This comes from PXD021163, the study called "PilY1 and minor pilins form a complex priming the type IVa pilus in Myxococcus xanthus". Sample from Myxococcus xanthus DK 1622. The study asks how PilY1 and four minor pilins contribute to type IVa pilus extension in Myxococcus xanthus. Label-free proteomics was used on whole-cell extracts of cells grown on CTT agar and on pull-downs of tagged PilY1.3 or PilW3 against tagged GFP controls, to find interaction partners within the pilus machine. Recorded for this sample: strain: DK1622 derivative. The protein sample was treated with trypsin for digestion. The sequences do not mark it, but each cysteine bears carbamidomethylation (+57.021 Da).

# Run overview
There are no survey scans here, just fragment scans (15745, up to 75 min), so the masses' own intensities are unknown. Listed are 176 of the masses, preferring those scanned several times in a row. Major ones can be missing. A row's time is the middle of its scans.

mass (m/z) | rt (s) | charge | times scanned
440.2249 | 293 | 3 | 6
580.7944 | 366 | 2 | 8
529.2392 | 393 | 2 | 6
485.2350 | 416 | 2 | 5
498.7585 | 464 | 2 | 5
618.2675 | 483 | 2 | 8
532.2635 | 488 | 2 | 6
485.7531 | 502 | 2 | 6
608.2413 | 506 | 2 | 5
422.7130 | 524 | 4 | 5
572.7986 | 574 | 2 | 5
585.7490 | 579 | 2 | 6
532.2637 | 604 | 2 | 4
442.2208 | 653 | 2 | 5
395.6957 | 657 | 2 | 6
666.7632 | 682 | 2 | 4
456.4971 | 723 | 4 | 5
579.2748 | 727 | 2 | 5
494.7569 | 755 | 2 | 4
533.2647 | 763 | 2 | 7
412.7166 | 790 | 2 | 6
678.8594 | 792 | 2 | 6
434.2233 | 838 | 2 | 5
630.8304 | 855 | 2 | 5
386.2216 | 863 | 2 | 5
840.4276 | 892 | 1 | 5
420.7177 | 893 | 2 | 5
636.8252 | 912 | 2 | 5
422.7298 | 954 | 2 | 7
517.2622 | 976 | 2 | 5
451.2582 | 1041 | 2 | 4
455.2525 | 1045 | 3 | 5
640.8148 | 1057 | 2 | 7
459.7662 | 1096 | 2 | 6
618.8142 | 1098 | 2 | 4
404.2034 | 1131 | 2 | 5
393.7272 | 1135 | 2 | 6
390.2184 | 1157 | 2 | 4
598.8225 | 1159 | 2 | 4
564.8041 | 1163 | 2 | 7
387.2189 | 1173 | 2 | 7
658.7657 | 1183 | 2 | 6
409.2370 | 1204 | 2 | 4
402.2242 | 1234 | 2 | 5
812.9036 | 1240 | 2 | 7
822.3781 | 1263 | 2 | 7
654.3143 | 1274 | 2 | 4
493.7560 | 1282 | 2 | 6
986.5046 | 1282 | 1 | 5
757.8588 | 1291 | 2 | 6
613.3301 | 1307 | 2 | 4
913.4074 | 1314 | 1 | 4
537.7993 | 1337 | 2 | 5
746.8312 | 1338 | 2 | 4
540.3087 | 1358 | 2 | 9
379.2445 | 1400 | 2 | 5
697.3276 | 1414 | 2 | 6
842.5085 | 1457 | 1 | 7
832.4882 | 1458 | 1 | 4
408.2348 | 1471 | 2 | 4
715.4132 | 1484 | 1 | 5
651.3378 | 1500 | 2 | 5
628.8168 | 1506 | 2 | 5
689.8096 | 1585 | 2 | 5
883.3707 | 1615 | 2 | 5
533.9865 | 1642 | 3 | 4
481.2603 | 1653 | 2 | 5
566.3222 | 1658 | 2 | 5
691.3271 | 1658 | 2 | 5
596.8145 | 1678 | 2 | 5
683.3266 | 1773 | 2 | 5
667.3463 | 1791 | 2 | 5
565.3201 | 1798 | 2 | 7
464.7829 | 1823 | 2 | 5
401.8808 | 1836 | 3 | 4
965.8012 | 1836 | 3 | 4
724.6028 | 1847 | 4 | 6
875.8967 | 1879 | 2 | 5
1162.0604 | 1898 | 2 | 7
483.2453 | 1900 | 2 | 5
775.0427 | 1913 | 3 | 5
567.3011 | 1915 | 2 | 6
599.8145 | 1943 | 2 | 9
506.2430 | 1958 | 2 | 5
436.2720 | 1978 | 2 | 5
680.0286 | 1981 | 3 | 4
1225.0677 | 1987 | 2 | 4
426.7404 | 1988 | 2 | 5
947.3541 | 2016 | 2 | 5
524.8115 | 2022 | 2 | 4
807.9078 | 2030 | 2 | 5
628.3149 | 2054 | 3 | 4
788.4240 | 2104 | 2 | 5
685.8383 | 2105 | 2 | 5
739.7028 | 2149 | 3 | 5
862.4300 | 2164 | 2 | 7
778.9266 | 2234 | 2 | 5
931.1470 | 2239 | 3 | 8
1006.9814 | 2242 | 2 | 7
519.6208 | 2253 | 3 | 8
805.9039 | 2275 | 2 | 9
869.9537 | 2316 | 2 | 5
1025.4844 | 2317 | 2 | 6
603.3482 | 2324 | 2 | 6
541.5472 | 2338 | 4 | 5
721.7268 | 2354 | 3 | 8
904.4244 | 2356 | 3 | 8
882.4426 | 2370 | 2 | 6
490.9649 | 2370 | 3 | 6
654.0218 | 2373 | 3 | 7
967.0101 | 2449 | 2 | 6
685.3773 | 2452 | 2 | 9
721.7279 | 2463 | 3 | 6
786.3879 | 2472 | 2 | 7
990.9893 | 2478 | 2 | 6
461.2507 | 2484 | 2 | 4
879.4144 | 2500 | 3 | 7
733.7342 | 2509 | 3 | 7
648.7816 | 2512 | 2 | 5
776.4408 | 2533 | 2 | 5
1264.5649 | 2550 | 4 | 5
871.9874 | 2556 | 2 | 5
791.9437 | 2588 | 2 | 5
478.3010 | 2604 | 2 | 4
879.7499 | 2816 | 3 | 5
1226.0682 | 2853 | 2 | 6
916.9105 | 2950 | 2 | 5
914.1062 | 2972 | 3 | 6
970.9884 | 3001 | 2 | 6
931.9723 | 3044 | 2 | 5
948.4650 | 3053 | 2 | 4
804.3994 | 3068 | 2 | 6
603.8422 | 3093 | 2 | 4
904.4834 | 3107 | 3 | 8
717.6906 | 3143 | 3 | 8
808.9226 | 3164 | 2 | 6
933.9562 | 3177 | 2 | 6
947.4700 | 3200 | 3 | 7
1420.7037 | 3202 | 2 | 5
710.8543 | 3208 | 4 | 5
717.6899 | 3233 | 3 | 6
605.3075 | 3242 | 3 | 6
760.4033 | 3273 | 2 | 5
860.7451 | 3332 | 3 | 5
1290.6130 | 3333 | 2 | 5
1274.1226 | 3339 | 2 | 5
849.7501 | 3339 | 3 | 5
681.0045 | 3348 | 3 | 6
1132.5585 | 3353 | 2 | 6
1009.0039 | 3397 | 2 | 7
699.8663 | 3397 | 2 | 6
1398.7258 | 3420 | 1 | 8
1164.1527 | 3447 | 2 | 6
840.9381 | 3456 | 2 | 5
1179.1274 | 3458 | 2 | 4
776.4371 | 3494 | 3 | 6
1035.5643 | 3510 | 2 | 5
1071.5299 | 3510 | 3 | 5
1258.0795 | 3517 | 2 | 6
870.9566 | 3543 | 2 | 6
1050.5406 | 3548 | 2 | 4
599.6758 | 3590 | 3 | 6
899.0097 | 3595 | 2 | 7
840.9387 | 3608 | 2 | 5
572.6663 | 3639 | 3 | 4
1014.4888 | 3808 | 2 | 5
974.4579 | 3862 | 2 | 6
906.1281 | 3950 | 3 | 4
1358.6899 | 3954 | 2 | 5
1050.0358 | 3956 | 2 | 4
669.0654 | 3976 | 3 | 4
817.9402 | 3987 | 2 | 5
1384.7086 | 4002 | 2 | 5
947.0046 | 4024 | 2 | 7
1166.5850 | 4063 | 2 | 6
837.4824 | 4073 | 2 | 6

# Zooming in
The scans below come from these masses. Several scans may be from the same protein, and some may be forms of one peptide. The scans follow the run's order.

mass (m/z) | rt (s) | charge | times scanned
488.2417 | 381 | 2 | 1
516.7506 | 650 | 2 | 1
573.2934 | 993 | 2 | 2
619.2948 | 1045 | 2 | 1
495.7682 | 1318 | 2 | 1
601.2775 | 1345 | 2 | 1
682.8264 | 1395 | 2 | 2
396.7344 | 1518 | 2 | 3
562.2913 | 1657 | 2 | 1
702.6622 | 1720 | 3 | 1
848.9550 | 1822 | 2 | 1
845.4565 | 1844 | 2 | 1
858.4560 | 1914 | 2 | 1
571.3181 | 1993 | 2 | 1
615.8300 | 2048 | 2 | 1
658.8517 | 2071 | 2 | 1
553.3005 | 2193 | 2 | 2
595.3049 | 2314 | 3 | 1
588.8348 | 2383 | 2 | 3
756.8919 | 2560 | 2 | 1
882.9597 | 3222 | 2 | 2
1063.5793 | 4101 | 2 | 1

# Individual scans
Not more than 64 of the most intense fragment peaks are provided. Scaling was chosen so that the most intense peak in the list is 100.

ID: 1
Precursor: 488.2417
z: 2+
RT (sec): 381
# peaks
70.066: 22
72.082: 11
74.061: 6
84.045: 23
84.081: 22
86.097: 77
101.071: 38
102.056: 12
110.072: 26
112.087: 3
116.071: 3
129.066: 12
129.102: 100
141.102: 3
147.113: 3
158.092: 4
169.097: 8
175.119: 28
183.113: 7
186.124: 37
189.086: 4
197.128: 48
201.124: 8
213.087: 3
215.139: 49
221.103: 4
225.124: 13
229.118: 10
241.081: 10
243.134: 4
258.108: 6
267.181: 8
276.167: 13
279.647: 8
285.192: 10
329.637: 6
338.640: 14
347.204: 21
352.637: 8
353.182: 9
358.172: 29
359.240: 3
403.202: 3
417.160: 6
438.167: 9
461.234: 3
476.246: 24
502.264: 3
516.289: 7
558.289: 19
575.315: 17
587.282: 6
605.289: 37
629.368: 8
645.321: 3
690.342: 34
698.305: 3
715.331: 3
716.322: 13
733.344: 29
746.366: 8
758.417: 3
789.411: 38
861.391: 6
Leading candidate: EIQEEATR, secure
Source protein: TIGR04563 family protein (MXAN_4361, Q1D489)
Peak identities: 175.119: y1 +R; 276.167: y2 +T; 347.204: y3 +A; 476.246: y4 +E; 605.289: y5 +E; 733.344: y6 +Q; 243.134: b2 +EI; 158.092: y1-NH3; 587.282: y5-H2O; 715.331: y6-H2O; 716.322: y6-NH3; 358.172: y6-H2O(2+); 225.124: b2-H2O; 353.182: b3-H2O; 102.056: a1; 215.139: a2; 74.061: immonium T; 84.045: immonium E-H2O; 86.097: immonium L/I; 101.071: immonium Q; 112.087: immonium R-NH3

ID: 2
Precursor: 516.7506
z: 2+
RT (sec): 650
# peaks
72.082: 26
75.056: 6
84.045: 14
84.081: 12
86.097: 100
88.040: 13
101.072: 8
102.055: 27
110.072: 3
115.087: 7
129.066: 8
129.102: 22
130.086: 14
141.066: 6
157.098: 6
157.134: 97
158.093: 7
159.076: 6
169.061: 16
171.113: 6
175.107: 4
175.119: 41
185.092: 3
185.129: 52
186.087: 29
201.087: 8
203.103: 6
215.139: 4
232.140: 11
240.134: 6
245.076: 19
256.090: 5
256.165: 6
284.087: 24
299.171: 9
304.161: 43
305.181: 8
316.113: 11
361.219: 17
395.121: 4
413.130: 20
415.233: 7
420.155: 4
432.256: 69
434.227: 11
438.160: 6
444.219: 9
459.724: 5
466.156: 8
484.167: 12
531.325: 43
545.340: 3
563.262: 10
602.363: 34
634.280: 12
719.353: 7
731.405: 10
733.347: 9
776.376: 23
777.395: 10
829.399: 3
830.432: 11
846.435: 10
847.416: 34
Leading candidate: EGDEAVASVR, secure
Source protein: Alpha-2-macroglobulin (MXAN_0585, Q1DES0)
Peak identities: 175.119: y1 +R; 361.219: y3 +SV; 432.256: y4 +A; 531.325: y5 +V; 602.363: y6 +A; 731.405: y7 +E; 846.435: y8 +D; 158.093: y1-NH3; 415.233: y4-NH3; 829.399: y8-NH3; 169.061: b2-H2O; 284.087: b3-H2O; 413.130: b4-H2O; 484.167: b5-H2O; 102.055: a1; 159.076: a2; 316.113: internal DEA; 72.082: immonium V; 84.045: immonium E-H2O; 88.040: immonium D

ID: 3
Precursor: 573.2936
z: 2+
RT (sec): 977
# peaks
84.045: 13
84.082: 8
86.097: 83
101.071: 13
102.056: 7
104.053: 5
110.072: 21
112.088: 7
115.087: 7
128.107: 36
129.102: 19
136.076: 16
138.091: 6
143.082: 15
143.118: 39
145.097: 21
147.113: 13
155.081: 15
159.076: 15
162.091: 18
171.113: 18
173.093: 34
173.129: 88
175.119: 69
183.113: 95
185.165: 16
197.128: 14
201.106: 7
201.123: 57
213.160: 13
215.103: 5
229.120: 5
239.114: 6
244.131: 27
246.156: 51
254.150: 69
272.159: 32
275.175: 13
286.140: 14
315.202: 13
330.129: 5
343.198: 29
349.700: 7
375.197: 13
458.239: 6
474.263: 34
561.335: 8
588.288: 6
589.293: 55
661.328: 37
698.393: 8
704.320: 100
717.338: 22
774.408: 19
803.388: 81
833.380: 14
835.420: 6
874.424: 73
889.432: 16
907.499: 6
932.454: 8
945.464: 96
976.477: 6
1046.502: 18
Leading candidate: VTAAVDDVEAR, secure
Source protein: 2-hydroxychromene-2-carboxylate isomerase (MXAN_5885, Q1D001)
Peak identities: 175.119: y1 +R; 246.156: y2 +A; 375.197: y3 +E; 474.263: y4 +V; 589.293: y5 +D; 704.320: y6 +D; 803.388: y7 +V; 874.424: y8 +A; 945.464: y9 +A; 1046.502: y10 +T; 201.123: b2 +VT; 272.159: b3 +A; 343.198: b4 +A; 183.113: b2-H2O; 254.150: b3-H2O; 173.129: a2; 315.202: a4; 115.087: internal AA-CO; 143.082: internal AA; 143.118: internal AV-CO; 145.097: internal TA-CO; 155.081: internal TA-H2O; 171.113: internal AV; 173.093: internal TA; 215.103: internal VD; 229.120: internal VE; 244.131: internal TAA; 286.140: internal AVD; 330.129: internal VDD; 84.045: immonium E-H2O; 102.056: immonium E; 112.088: immonium R-NH3

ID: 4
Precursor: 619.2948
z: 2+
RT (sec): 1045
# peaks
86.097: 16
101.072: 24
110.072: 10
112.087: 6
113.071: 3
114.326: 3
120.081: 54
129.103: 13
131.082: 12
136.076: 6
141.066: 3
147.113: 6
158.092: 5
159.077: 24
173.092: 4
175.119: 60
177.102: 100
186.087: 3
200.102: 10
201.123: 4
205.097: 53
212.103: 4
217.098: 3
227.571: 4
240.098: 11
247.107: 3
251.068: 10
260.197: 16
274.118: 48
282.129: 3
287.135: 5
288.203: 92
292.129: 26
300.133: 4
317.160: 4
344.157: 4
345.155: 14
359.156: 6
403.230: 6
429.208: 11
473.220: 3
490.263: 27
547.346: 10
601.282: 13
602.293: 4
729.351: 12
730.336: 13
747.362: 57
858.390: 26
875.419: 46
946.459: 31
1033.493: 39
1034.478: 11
Leading candidate: GFSAQQESDLR, secure
Source protein: Glutamine synthetase (glnA, Q1DDV0)
Peak identities: 175.119: y1 +R; 288.203: y2 +L; 403.230: y3 +D; 490.263: y4 +S; 747.362: y6 +QE; 875.419: y7 +Q; 946.459: y8 +A; 1033.493: y9 +S; 205.097: b2 +GF; 292.129: b3 +S; 158.092: y1-NH3; 729.351: y6-H2O; 730.336: y6-NH3; 858.390: y7-NH3; 429.208: y7-H2O(2+); 274.118: b3-H2O; 345.155: b4-H2O; 177.102: a2; 131.082: internal SA-CO; 141.066: internal SA-H2O; 159.077: internal SA; 200.102: internal AQ; 287.135: internal SAQ; 86.097: immonium L/I; 101.072: immonium Q; 112.087: immonium R-NH3; 120.081: immonium F

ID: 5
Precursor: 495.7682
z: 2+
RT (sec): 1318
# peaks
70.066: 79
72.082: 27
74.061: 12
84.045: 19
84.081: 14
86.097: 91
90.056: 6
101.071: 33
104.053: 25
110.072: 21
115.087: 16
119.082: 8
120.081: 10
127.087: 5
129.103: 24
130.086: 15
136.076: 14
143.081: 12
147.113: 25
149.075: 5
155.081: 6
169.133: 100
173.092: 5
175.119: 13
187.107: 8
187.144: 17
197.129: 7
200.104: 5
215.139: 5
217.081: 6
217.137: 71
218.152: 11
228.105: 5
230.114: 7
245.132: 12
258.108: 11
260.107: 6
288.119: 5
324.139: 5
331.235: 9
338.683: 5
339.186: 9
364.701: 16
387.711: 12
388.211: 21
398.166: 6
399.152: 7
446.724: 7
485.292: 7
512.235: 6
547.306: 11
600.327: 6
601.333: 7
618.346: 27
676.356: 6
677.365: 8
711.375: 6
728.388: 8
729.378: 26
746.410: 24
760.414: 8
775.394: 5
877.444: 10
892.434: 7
Leading candidate: LMQATDLAK, secure
Source protein: Uncharacterized protein (MXAN_3953, Q1D5E0)
Peak identities: 147.113: y1 +K; 218.152: y2 +A; 331.235: y3 +L; 547.306: y5 +TD; 618.346: y6 +A; 746.410: y7 +Q; 877.444: y8 +M; 245.132: b2 +LM; 129.103: y1-H2O; 130.086: y1-NH3; 728.388: y7-H2O; 729.378: y7-NH3; 364.701: y7-H2O(2+); 217.137: a2; 288.119: internal ATD; 74.061: immonium T; 84.045: immonium Q-NH3; 84.081: immonium K-NH3; 86.097: immonium L/I; 101.071: immonium Q; 104.053: immonium M

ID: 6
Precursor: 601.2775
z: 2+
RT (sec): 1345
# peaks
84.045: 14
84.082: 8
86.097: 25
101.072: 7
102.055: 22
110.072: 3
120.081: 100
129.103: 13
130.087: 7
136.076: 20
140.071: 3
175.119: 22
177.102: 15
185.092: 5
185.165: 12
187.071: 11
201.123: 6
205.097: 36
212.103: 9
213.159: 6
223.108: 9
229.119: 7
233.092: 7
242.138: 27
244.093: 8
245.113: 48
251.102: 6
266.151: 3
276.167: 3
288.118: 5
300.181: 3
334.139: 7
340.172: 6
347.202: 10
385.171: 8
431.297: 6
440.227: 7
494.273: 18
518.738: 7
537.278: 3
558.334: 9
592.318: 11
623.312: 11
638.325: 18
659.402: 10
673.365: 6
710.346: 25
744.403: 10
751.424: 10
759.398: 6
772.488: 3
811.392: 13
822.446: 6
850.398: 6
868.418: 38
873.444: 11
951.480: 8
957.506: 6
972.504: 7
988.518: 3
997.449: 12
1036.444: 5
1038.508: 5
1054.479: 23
Leading candidate: FGEGTSEFATR, secure
Source protein: Alpha-2-macroglobulin (MXAN_0585, Q1DES0)
Peak identities: 175.119: y1 +R; 276.167: y2 +T; 347.202: y3 +A; 494.273: y4 +F; 623.312: y5 +E; 710.346: y6 +S; 811.392: y7 +T; 868.418: y8 +G; 997.449: y9 +E; 1054.479: y10 +G; 205.097: b2 +FG; 334.139: b3 +E; 850.398: y8-H2O; 518.738: y10-H2O(2+); 177.102: a2; 187.071: internal GE; 244.093: internal GEG; 288.118: internal EGT; 84.045: immonium E-H2O; 102.055: immonium E; 120.081: immonium F

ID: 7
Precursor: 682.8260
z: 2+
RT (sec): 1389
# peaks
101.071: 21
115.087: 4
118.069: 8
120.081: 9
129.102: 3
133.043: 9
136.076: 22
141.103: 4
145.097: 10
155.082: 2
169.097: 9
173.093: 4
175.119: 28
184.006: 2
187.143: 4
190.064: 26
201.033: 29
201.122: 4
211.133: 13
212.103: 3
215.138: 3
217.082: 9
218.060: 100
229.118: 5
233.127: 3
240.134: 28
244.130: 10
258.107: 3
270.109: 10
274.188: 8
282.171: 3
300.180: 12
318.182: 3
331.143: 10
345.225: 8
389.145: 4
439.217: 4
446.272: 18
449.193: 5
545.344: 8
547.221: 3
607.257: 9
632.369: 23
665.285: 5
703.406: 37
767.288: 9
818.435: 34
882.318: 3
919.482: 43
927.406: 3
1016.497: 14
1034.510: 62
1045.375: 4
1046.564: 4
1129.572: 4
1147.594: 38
Leading candidate: GCLDTDASVTAVR, secure
Source protein: Adventurous gliding motility protein CglB (cglB, Q1D7V5)
Peak identities: 175.119: y1 +R; 274.188: y2 +V; 345.225: y3 +A; 446.272: y4 +T; 545.344: y5 +V; 632.369: y6 +S; 703.406: y7 +A; 818.435: y8 +D; 919.482: y9 +T; 1034.510: y10 +D; 1147.594: y11 +L; 218.060: b2 +GC; 331.143: b3 +L; 547.221: b5 +DT; 1016.497: y10-H2O; 190.064: a2; 145.097: internal TA-CO; 155.082: internal TA-H2O; 173.093: internal TA; 201.122: internal VT; 217.082: internal DT; 229.118: internal LD; 133.043: immonium C(cam)

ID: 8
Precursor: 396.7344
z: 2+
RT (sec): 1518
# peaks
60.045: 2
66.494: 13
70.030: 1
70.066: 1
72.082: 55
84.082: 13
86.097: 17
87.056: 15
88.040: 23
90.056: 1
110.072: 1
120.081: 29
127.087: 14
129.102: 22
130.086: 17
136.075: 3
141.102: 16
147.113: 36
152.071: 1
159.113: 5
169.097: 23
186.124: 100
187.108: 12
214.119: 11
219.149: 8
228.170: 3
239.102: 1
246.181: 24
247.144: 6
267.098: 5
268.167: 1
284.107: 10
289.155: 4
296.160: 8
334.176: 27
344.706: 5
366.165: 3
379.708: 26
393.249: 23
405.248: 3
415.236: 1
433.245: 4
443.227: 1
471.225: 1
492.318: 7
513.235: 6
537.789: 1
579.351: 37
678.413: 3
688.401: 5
Leading candidate: NVSVFVK, secure
Source protein: Small ribosomal subunit protein uS11 (rpsK, Q1D750)
Peak identities: 147.113: y1 +K; 246.181: y2 +V; 393.249: y3 +F; 492.318: y4 +V; 579.351: y5 +S; 678.413: y6 +V; 214.119: b2 +NV; 129.102: y1-H2O; 130.086: y1-NH3; 228.170: y2-H2O; 87.056: a1; 186.124: a2; 159.113: internal VS-CO; 169.097: internal VS-H2O; 187.108: internal VS; 219.149: internal VF-CO; 247.144: internal VF; 334.176: internal SVF; 433.245: internal VSVF; 60.045: immonium S; 72.082: immonium V; 84.082: immonium K-NH3; 120.081: immonium F

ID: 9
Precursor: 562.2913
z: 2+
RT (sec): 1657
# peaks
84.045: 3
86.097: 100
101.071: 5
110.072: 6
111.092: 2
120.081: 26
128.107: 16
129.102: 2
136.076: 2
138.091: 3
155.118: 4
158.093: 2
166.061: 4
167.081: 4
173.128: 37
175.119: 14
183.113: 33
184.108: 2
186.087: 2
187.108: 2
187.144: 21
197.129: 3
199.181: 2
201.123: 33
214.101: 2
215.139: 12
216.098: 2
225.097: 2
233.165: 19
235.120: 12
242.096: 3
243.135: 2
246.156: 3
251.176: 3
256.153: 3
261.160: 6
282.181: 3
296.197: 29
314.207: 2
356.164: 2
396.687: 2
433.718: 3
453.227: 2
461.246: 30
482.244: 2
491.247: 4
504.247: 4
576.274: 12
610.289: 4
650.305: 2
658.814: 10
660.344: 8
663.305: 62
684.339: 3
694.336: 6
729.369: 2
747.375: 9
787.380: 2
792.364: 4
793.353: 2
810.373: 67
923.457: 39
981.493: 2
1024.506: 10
Leading candidate: VTLFSDSQAR, secure
Source protein: Lipoprotein (MXAN_6418, Q1CYI1)
Peak identities: 175.119: y1 +R; 246.156: y2 +A; 461.246: y4 +SQ; 576.274: y5 +D; 663.305: y6 +S; 810.373: y7 +F; 923.457: y8 +L; 1024.506: y9 +T; 201.123: b2 +VT; 314.207: b3 +L; 158.093: y1-NH3; 792.364: y7-H2O; 793.353: y7-NH3; 396.687: y7-H2O(2+); 453.227: y8-H2O(2+); 504.247: y9-NH3(2+); 183.113: b2-H2O; 296.197: b3-H2O; 173.128: a2; 187.144: internal TL-CO; 197.129: internal TL-H2O; 215.139: internal TL; 216.098: internal SQ; 233.165: internal LF-CO; 261.160: internal LF; 84.045: immonium Q-NH3; 86.097: immonium L/I; 101.071: immonium Q; 120.081: immonium F

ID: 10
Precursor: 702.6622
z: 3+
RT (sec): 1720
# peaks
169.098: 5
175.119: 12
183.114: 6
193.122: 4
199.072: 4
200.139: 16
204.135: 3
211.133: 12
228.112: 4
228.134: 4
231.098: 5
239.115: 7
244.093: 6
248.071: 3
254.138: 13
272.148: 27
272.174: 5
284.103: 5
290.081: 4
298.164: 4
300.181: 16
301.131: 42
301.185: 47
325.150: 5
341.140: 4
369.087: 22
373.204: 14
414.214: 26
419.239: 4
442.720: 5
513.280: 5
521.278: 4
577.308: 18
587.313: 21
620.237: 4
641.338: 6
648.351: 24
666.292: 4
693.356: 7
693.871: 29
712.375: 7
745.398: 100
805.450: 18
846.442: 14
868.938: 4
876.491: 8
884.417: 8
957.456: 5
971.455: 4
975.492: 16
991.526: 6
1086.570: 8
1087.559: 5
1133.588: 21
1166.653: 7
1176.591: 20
Leading candidate: YHIVQAGDSCETPAGTFPR, secure
Source protein: Lipoprotein (MXAN_4153, Q1D4U5)
Peak identities: 175.119: y1 +R; 272.174: y2 +P; 419.239: y3 +F; 577.308: y5 +GT; 648.351: y6 +A; 745.398: y7 +P; 373.204: y7(2+); 846.442: y8 +T; 975.492: y9 +E; 301.131: b2 +YH; 414.214: b3 +I; 513.280: b4 +V; 641.338: b5 +Q; 712.375: b6 +A; 884.417: b8 +GD; 442.720: b8(2+); 971.455: b9 +S; 169.098: internal PA; 200.139: internal VQ-CO; 228.134: internal VQ; 231.098: internal ET; 244.093: internal AGD; 248.071: internal SC; 290.081: internal CE

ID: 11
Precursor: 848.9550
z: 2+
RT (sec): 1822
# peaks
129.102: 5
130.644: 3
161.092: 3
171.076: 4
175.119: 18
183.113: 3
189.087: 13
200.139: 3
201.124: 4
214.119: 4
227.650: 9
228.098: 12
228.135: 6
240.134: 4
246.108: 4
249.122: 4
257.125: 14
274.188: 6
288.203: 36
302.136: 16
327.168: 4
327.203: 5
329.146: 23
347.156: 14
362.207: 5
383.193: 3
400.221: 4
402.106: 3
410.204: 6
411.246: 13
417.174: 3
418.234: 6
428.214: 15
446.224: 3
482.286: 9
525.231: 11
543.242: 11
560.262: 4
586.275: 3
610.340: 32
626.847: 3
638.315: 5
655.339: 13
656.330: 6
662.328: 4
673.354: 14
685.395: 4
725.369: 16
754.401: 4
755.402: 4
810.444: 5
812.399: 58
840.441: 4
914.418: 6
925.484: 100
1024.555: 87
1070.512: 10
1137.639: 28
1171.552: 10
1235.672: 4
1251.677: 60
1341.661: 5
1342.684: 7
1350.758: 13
Leading candidate: TSGTVNLVLSDQAHVR, secure
Source protein: Lipoprotein (MXAN_5331, Q1D1J2)
Peak identities: 175.119: y1 +R; 274.188: y2 +V; 411.246: y3 +H; 482.286: y4 +A; 610.340: y5 +Q; 725.369: y6 +D; 812.399: y7 +S; 925.484: y8 +L; 1024.555: y9 +V; 1137.639: y10 +L; 1251.677: y11 +N; 1350.758: y12 +V; 189.087: b2 +TS; 246.108: b3 +G; 347.156: b4 +T; 446.224: b5 +V; 560.262: b6 +N; 673.354: b7 +L; 171.076: b2-H2O; 228.098: b3-H2O; 329.146: b4-H2O; 428.214: b5-H2O; 543.242: b6-NH3; 655.339: b7-H2O; 656.330: b7-NH3; 161.092: a2; 840.441: precursor-NH3(2+); 183.113: internal TV-H2O; 200.139: internal NL-CO; 201.124: internal TV; 214.119: internal VN; 228.135: internal NL; 327.203: internal VNL

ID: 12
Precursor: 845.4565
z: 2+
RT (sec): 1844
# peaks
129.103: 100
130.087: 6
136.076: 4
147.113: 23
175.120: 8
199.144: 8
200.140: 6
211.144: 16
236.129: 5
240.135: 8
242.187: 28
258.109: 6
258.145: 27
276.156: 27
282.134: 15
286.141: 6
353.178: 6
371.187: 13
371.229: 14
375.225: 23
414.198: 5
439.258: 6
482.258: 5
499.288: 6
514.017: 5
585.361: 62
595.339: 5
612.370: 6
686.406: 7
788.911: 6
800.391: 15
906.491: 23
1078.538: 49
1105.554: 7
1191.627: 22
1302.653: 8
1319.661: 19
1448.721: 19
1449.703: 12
Leading candidate: LKEQLGDGYTPLVEK, secure
Source protein: Polyribonucleotide nucleotidyltransferase (pnp, Q1DAM1)
Peak identities: 147.113: y1 +K; 276.156: y2 +E; 375.225: y3 +V; 585.361: y5 +PL; 686.406: y6 +T; 906.491: y8 +GY; 1078.538: y10 +GD; 1191.627: y11 +L; 1448.721: y13 +EQ; 788.911: y14(2+) +K; 242.187: b2 +LK; 371.229: b3 +E; 499.288: b4 +Q; 612.370: b5 +L; 1105.554: b10; 129.103: y1-H2O; 130.087: y1-NH3; 258.145: y2-H2O; 1302.653: y12-NH3; 482.258: b4-NH3; 595.339: b5-NH3; 211.144: internal PL; 258.109: internal EQ; 286.141: internal LGD; 414.198: internal QLGD; 439.258: internal PLVE; 136.076: immonium Y

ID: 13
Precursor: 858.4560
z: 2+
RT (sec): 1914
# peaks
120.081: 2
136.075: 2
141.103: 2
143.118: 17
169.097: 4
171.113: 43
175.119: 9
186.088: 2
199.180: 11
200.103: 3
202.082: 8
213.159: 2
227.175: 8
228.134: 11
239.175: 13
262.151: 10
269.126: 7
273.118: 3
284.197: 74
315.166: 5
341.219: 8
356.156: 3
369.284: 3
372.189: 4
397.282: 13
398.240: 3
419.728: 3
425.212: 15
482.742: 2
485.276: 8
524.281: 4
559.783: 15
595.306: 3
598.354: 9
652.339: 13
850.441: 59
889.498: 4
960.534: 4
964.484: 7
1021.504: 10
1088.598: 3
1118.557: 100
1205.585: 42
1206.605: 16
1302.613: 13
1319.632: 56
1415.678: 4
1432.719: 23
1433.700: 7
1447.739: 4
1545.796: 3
Leading candidate: AVIINSPGNPTGAVYSR, secure
Source protein: Aminotransferase (MXAN_3386, Q1D6Z0)
Peak identities: 175.119: y1 +R; 262.151: y2 +S; 425.212: y3 +Y; 524.281: y4 +V; 652.339: y6 +GA; 850.441: y8 +PT; 964.484: y9 +N; 482.742: y9(2+); 1021.504: y10 +G; 1118.557: y11 +P; 559.783: y11(2+); 1205.585: y12 +S; 1319.632: y13 +N; 1432.719: y14 +I; 1545.796: y15 +I; 171.113: b2 +AV; 284.197: b3 +I; 397.282: b4 +I; 598.354: b6 +NS; 1302.613: y13-NH3; 1415.678: y14-NH3; 143.118: a2; 369.284: a4; 199.180: internal II-CO; 202.082: internal NS; 213.159: internal VI; 227.175: internal II; 228.134: internal IN; 269.126: internal PGN; 315.166: internal INS; 341.219: internal IIN; 356.156: internal NSPG; 136.075: immonium Y

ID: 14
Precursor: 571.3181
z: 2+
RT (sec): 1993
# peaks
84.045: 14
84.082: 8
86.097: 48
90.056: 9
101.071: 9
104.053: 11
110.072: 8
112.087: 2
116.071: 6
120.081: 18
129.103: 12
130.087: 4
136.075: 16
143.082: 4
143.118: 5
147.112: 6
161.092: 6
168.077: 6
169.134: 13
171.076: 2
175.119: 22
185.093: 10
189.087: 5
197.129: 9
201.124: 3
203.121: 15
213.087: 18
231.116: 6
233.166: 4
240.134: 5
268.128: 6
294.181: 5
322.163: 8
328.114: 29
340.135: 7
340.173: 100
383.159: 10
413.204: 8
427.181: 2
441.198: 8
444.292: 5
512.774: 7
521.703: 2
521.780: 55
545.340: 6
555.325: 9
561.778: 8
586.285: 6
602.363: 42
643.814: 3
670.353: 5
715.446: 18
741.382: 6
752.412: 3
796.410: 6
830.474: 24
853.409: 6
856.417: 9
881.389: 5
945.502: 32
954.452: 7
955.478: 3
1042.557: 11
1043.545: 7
Leading candidate: VPDDLGTGVLR, probable
Source protein: Alpha-2-macroglobulin (MXAN_0585, Q1DES0)
Peak identities: 175.119: y1 +R; 444.292: y4 +GVL; 545.340: y5 +T; 602.363: y6 +G; 715.446: y7 +L; 830.474: y8 +D; 945.502: y9 +D; 1042.557: y10 +P; 521.780: y10(2+); 197.129: b2 +VP; 427.181: b4 +DD; 512.774: y10-H2O(2+); 169.134: a2; 328.114: internal PDD; 441.198: internal PDDL; 86.097: immonium L/I; 112.087: immonium R-NH3

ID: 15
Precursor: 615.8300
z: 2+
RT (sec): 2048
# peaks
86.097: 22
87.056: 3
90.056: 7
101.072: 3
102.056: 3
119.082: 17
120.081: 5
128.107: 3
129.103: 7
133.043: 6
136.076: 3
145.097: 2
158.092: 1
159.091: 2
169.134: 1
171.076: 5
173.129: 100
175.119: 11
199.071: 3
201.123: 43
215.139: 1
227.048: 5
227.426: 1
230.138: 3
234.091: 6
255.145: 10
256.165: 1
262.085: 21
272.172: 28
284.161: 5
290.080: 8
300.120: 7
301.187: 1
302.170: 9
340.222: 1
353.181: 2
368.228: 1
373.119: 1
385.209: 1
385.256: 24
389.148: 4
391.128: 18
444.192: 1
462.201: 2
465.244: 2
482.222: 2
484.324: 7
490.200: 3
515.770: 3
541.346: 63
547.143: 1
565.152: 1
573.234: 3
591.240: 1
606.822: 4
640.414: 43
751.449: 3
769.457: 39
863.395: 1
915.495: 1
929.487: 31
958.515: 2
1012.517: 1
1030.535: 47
Leading candidate: SITCEVGVLPR, secure
Source protein: Polyribonucleotide nucleotidyltransferase (pnp, Q1DAM1)
Peak identities: 175.119: y1 +R; 272.172: y2 +P; 385.256: y3 +L; 484.324: y4 +V; 541.346: y5 +G; 640.414: y6 +V; 769.457: y7 +E; 929.487: y8 +C; 465.244: y8(2+); 1030.535: y9 +T; 515.770: y9(2+); 201.123: b2 +SI; 302.170: b3 +T; 462.201: b4 +C; 591.240: b5 +E; 158.092: y1-NH3; 255.145: y2-NH3; 368.228: y3-NH3; 751.449: y7-H2O; 1012.517: y9-H2O; 284.161: b3-H2O; 444.192: b4-H2O; 573.234: b5-H2O; 173.129: a2; 606.822: precursor-H2O(2+); 215.139: internal IT; 234.091: internal TC-CO; 256.165: internal VGV; 262.085: internal TC; 290.080: internal CE; 373.119: internal TCE-H2O; 385.209: internal EVGV; 389.148: internal CEV; 391.128: internal TCE; 490.200: internal TCEV; 86.097: immonium L/I; 102.056: immonium E; 133.043: immonium C(cam)

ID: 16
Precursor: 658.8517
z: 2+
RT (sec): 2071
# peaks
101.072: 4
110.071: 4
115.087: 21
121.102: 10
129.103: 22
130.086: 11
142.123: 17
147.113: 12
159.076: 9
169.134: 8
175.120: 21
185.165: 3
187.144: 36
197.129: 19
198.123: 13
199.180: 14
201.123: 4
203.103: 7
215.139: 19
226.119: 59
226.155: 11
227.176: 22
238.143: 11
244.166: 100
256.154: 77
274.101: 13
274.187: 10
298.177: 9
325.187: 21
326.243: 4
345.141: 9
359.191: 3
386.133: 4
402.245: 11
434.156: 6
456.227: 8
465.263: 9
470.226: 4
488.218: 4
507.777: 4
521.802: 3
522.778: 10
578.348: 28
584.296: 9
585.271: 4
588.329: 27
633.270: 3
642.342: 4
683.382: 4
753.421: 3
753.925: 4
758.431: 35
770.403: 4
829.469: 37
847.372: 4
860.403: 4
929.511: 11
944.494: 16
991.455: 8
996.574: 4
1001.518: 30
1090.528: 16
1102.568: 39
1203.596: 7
Leading candidate: LTTGDAVAWQVR, secure
Source protein: Uncharacterized protein (MXAN_3953, Q1D5E0)
Peak identities: 175.120: y1 +R; 274.187: y2 +V; 402.245: y3 +Q; 588.329: y4 +W; 758.431: y6 +VA; 829.469: y7 +A; 944.494: y8 +D; 1001.518: y9 +G; 1102.568: y10 +T; 1203.596: y11 +T; 215.139: b2 +LT; 642.342: y5-NH3; 197.129: b2-H2O; 298.177: b3-H2O; 470.226: b5-H2O; 187.144: a2; 274.101: internal TGD; 345.141: internal TGDA; 101.072: immonium Q

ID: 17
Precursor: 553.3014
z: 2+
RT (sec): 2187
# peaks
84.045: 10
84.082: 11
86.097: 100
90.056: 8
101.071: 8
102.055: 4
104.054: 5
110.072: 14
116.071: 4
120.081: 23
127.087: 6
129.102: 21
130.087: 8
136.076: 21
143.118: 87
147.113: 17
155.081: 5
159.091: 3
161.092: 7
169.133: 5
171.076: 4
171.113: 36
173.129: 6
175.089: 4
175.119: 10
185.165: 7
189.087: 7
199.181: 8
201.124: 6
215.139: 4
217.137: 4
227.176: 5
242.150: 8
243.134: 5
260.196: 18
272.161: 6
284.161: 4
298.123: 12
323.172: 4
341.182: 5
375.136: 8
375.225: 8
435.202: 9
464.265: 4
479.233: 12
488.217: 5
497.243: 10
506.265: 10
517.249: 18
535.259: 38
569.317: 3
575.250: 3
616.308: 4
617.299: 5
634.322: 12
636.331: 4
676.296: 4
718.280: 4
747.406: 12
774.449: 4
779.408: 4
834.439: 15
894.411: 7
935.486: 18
Leading candidate: GITSIQMDIK, secure
Source protein: Polyribonucleotide nucleotidyltransferase (pnp, Q1DAM1)
Peak identities: 147.113: y1 +K; 260.196: y2 +I; 375.225: y3 +D; 506.265: y4 +M; 634.322: y5 +Q; 747.406: y6 +I; 834.439: y7 +S; 935.486: y8 +T; 171.113: b2 +GI; 272.161: b3 +T; 129.102: y1-H2O; 130.087: y1-NH3; 616.308: y5-H2O; 617.299: y5-NH3; 341.182: b4-H2O; 143.118: a2; 161.092: internal TS-CO; 171.076: internal TS-H2O; 173.129: internal SI-CO; 189.087: internal TS; 201.124: internal SI; 215.139: internal IT; 242.150: internal IQ; 375.136: internal QMD; 488.217: internal IQMD; 84.045: immonium Q-NH3; 84.082: immonium K-NH3; 86.097: immonium L/I; 101.071: immonium Q; 104.054: immonium M

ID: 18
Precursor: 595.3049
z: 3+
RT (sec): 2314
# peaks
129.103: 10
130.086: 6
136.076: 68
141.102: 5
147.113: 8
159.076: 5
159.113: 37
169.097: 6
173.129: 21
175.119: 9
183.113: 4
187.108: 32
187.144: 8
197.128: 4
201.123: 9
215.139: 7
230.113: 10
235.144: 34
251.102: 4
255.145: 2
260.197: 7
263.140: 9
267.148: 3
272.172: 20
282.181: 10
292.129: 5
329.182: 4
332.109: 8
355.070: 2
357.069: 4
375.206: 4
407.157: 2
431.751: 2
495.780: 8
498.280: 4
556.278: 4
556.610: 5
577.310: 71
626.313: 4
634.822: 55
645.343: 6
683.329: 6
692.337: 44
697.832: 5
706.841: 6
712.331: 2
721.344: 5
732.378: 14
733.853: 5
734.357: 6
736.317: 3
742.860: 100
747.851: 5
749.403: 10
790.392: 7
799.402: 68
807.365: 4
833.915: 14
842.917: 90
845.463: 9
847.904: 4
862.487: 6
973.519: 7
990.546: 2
Leading candidate: VSLTDDYQLSFSRPR, secure
Source protein: Uncharacterized protein (MXAN_3953, Q1D5E0)
Peak identities: 175.119: y1 +R; 272.172: y2 +P; 749.403: y6; 375.206: y6(2+); 862.487: y7 +L; 431.751: y7(2+); 990.546: y8 +Q; 495.780: y8(2+); 577.310: y9(2+) +Y; 634.822: y10(2+) +D; 692.337: y11(2+) +D; 742.860: y12(2+) +T; 799.402: y13(2+) +L; 842.917: y14(2+) +S; 187.108: b2 +VS; 255.145: y2-NH3; 498.280: y4-NH3; 645.343: y5-NH3; 732.378: y6-NH3; 845.463: y7-NH3; 973.519: y8-NH3; 626.313: y10-NH3(2+); 683.329: y11-H2O(2+); 733.853: y12-H2O(2+); 790.392: y13-H2O(2+); 833.915: y14-H2O(2+); 169.097: b2-H2O; 282.181: b3-H2O; 159.113: a2; 173.129: internal SL-CO; 183.113: internal SL-H2O; 187.144: internal LT-CO; 197.128: internal LT-H2O; 201.123: internal SL; 215.139: internal LT; 292.129: internal YQ; 329.182: internal QLS; 332.109: internal TDD; 407.157: internal DYQ; 136.076: immonium Y; 734.357: y12-H2O(2+) isotope

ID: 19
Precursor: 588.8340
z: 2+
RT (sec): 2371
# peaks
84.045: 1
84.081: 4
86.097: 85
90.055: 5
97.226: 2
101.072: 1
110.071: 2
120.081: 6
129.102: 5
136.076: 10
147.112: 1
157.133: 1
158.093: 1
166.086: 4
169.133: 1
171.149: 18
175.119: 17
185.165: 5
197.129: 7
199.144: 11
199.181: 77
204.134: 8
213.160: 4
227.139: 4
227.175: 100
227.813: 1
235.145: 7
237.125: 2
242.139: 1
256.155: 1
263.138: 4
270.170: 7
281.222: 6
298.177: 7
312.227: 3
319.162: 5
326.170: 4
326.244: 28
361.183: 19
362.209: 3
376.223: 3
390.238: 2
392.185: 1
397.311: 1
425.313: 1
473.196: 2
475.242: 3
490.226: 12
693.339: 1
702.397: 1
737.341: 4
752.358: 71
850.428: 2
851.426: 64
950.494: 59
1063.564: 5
Leading candidate: LLVVYVEGER, secure
Source protein: Adventurous gliding motility protein CglB (cglB, Q1D7V5)
Peak identities: 175.119: y1 +R; 361.183: y3 +GE; 490.226: y4 +E; 752.358: y6 +YV; 851.426: y7 +V; 950.494: y8 +V; 227.175: b2 +LL; 326.244: b3 +V; 425.313: b4 +V; 158.093: y1-NH3; 473.196: y4-NH3; 199.181: a2; 171.149: internal VV-CO; 185.165: internal LV-CO; 199.144: internal VV; 213.160: internal LV; 235.145: internal VY-CO; 263.138: internal VY; 312.227: internal LVV; 362.209: internal VVY; 392.185: internal YVE; 84.045: immonium E-H2O; 86.097: immonium L/I; 136.076: immonium Y

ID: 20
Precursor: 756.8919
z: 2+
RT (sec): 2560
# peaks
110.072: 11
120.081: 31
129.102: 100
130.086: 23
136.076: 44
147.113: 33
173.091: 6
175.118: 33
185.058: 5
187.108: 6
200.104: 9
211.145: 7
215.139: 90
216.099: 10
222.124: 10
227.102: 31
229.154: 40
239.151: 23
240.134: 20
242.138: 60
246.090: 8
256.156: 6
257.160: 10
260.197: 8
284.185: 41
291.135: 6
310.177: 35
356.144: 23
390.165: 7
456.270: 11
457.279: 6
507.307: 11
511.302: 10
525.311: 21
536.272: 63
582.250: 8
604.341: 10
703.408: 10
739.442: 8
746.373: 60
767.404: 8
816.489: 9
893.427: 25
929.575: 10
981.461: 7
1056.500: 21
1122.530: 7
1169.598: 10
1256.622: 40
Leading candidate: KQSLYFPEEMLK, secure
Source protein: TIGR04563 family protein (MXAN_4361, Q1D489)
Peak identities: 147.113: y1 +K; 260.197: y2 +L; 746.373: y6; 893.427: y7 +F; 1056.500: y8 +Y; 1169.598: y9 +L; 1256.622: y10 +S; 257.160: b2 +KQ; 457.279: b4 +SL; 767.404: b6 +YF; 1122.530: b9 +PEE; 129.102: y1-H2O; 130.086: y1-NH3; 239.151: b2-H2O; 240.134: b2-NH3; 356.144: internal PEE; 120.081: immonium F; 136.076: immonium Y

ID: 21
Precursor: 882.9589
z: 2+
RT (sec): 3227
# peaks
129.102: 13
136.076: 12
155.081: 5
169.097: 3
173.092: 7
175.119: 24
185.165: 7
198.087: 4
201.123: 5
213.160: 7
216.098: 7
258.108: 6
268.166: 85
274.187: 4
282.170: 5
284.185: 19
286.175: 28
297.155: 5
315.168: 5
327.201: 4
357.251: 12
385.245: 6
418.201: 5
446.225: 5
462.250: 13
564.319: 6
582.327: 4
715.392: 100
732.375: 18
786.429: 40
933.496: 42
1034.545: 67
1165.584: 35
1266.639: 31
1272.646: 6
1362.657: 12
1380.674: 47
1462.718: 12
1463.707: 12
Leading candidate: ATLVNTMTFAPGVGMVR, secure
Source protein: Lipoprotein (MXAN_4153, Q1D4U5)
Peak identities: 175.119: y1 +R; 274.187: y2 +V; 462.250: y4 +GM; 715.392: y7 +PGV; 786.429: y8 +A; 933.496: y9 +F; 1034.545: y10 +T; 1165.584: y11 +M; 1266.639: y12 +T; 1380.674: y13 +N; 173.092: b2 +AT; 286.175: b3 +L; 385.245: b4 +V; 1362.657: y13-H2O; 1462.718: y14-NH3; 155.081: b2-H2O; 268.166: b3-H2O; 582.327: b6-H2O; 357.251: a4; 169.097: internal AP; 185.165: internal LV-CO; 198.087: internal NT-H2O; 213.160: internal LV; 216.098: internal NT; 297.155: internal VNT-H2O; 315.168: internal VNT; 327.201: internal LVN

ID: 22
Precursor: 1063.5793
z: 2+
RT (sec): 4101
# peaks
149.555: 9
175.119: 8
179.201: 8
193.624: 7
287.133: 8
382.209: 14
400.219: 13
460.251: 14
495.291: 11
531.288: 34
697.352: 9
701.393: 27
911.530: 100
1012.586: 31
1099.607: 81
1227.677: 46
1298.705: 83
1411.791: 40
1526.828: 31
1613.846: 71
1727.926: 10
Leading candidate: AAGSLLSDLAQSTPLGLAGVER, secure
Source protein: Uncharacterized protein (MXAN_3953, Q1D5E0)
Peak identities: 175.119: y1 +R; 460.251: y4 +GVE; 531.288: y5 +A; 701.393: y7 +GL; 911.530: y9 +PL; 1012.586: y10 +T; 1099.607: y11 +S; 1227.677: y12 +Q; 1298.705: y13 +A; 1411.791: y14 +L; 1526.828: y15 +D; 1613.846: y16 +S; 287.133: b4; 400.219: b5 +L; 382.209: b5-H2O; 495.291: b6-H2O; 697.352: b8-H2O

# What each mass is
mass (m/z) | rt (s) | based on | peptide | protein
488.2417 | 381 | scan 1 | EIQEEATR | TIGR04563 family protein (Q1D489)
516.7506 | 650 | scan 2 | EGDEAVASVR | Alpha-2-macroglobulin (Q1DES0)
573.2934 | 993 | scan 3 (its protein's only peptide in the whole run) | VTAAVDDVEAR | 2-hydroxychromene-2-carboxylate isomerase (Q1D001) (rests on one peptide)
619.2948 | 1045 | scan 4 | GFSAQQESDLR | glnA
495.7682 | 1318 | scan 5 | LMQATDLAK | Uncharacterized protein (Q1D5E0)
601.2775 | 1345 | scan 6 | FGEGTSEFATR | Alpha-2-macroglobulin (Q1DES0)
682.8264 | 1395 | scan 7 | GCLDTDASVTAVR | cglB
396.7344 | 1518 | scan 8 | NVSVFVK | rpsK
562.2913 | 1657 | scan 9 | VTLFSDSQAR | Lipoprotein (Q1CYI1)
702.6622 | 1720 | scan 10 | YHIVQAGDSCETPAGTFPR | Lipoprotein (Q1D4U5)
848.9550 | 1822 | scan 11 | TSGTVNLVLSDQAHVR | Lipoprotein (Q1D1J2)
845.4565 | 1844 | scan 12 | LKEQLGDGYTPLVEK | pnp
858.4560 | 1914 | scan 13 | AVIINSPGNPTGAVYSR | Aminotransferase (Q1D6Z0)
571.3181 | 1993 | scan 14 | VPDDLGTGVLR | Alpha-2-macroglobulin (Q1DES0)
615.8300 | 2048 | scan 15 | SITCEVGVLPR | pnp
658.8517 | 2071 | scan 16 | LTTGDAVAWQVR | Uncharacterized protein (Q1D5E0)
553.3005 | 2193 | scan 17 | GITSIQMDIK | pnp
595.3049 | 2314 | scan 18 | VSLTDDYQLSFSRPR | Uncharacterized protein (Q1D5E0)
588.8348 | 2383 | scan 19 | LLVVYVEGER | cglB
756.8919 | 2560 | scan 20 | KQSLYFPEEMLK | TIGR04563 family protein (Q1D489)
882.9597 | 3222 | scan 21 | ATLVNTMTFAPGVGMVR | Lipoprotein (Q1D4U5)
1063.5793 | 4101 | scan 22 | AAGSLLSDLAQSTPLGLAGVER | Uncharacterized protein (Q1D5E0)

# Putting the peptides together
- Scans 1 and 20: 2 peptides of TIGR04563 family protein (MXAN_4361, Q1D489). These scans cover residues 59-78 of its 118 residues.
- Scans 2, 6 and 14: 3 peptides of Alpha-2-macroglobulin (MXAN_0585, Q1DES0). These scans cover residues 367-377, 922-932 and 947-956 of its 1572 residues.
- Scans 5, 16, 18 and 22: 4 peptides of Uncharacterized protein (MXAN_3953, Q1D5E0). These scans cover residues 233-253, 298-312 and 812-833 of its 857 residues.
- Scans 7 and 19: 2 peptides of Adventurous gliding motility protein CglB (cglB, Q1D7V5). These scans cover residues 247-259 and 363-372 of its 416 residues.
- Scans 10 and 21: 2 peptides of Lipoprotein (MXAN_4153, Q1D4U5). These scans cover residues 130-148 and 162-178 of its 211 residues.
- Scans 12, 15 and 17: 3 peptides of Polyribonucleotide nucleotidyltransferase (pnp, Q1DAM1). These scans cover residues 278-292, 326-336 and 501-510 of its 722 residues.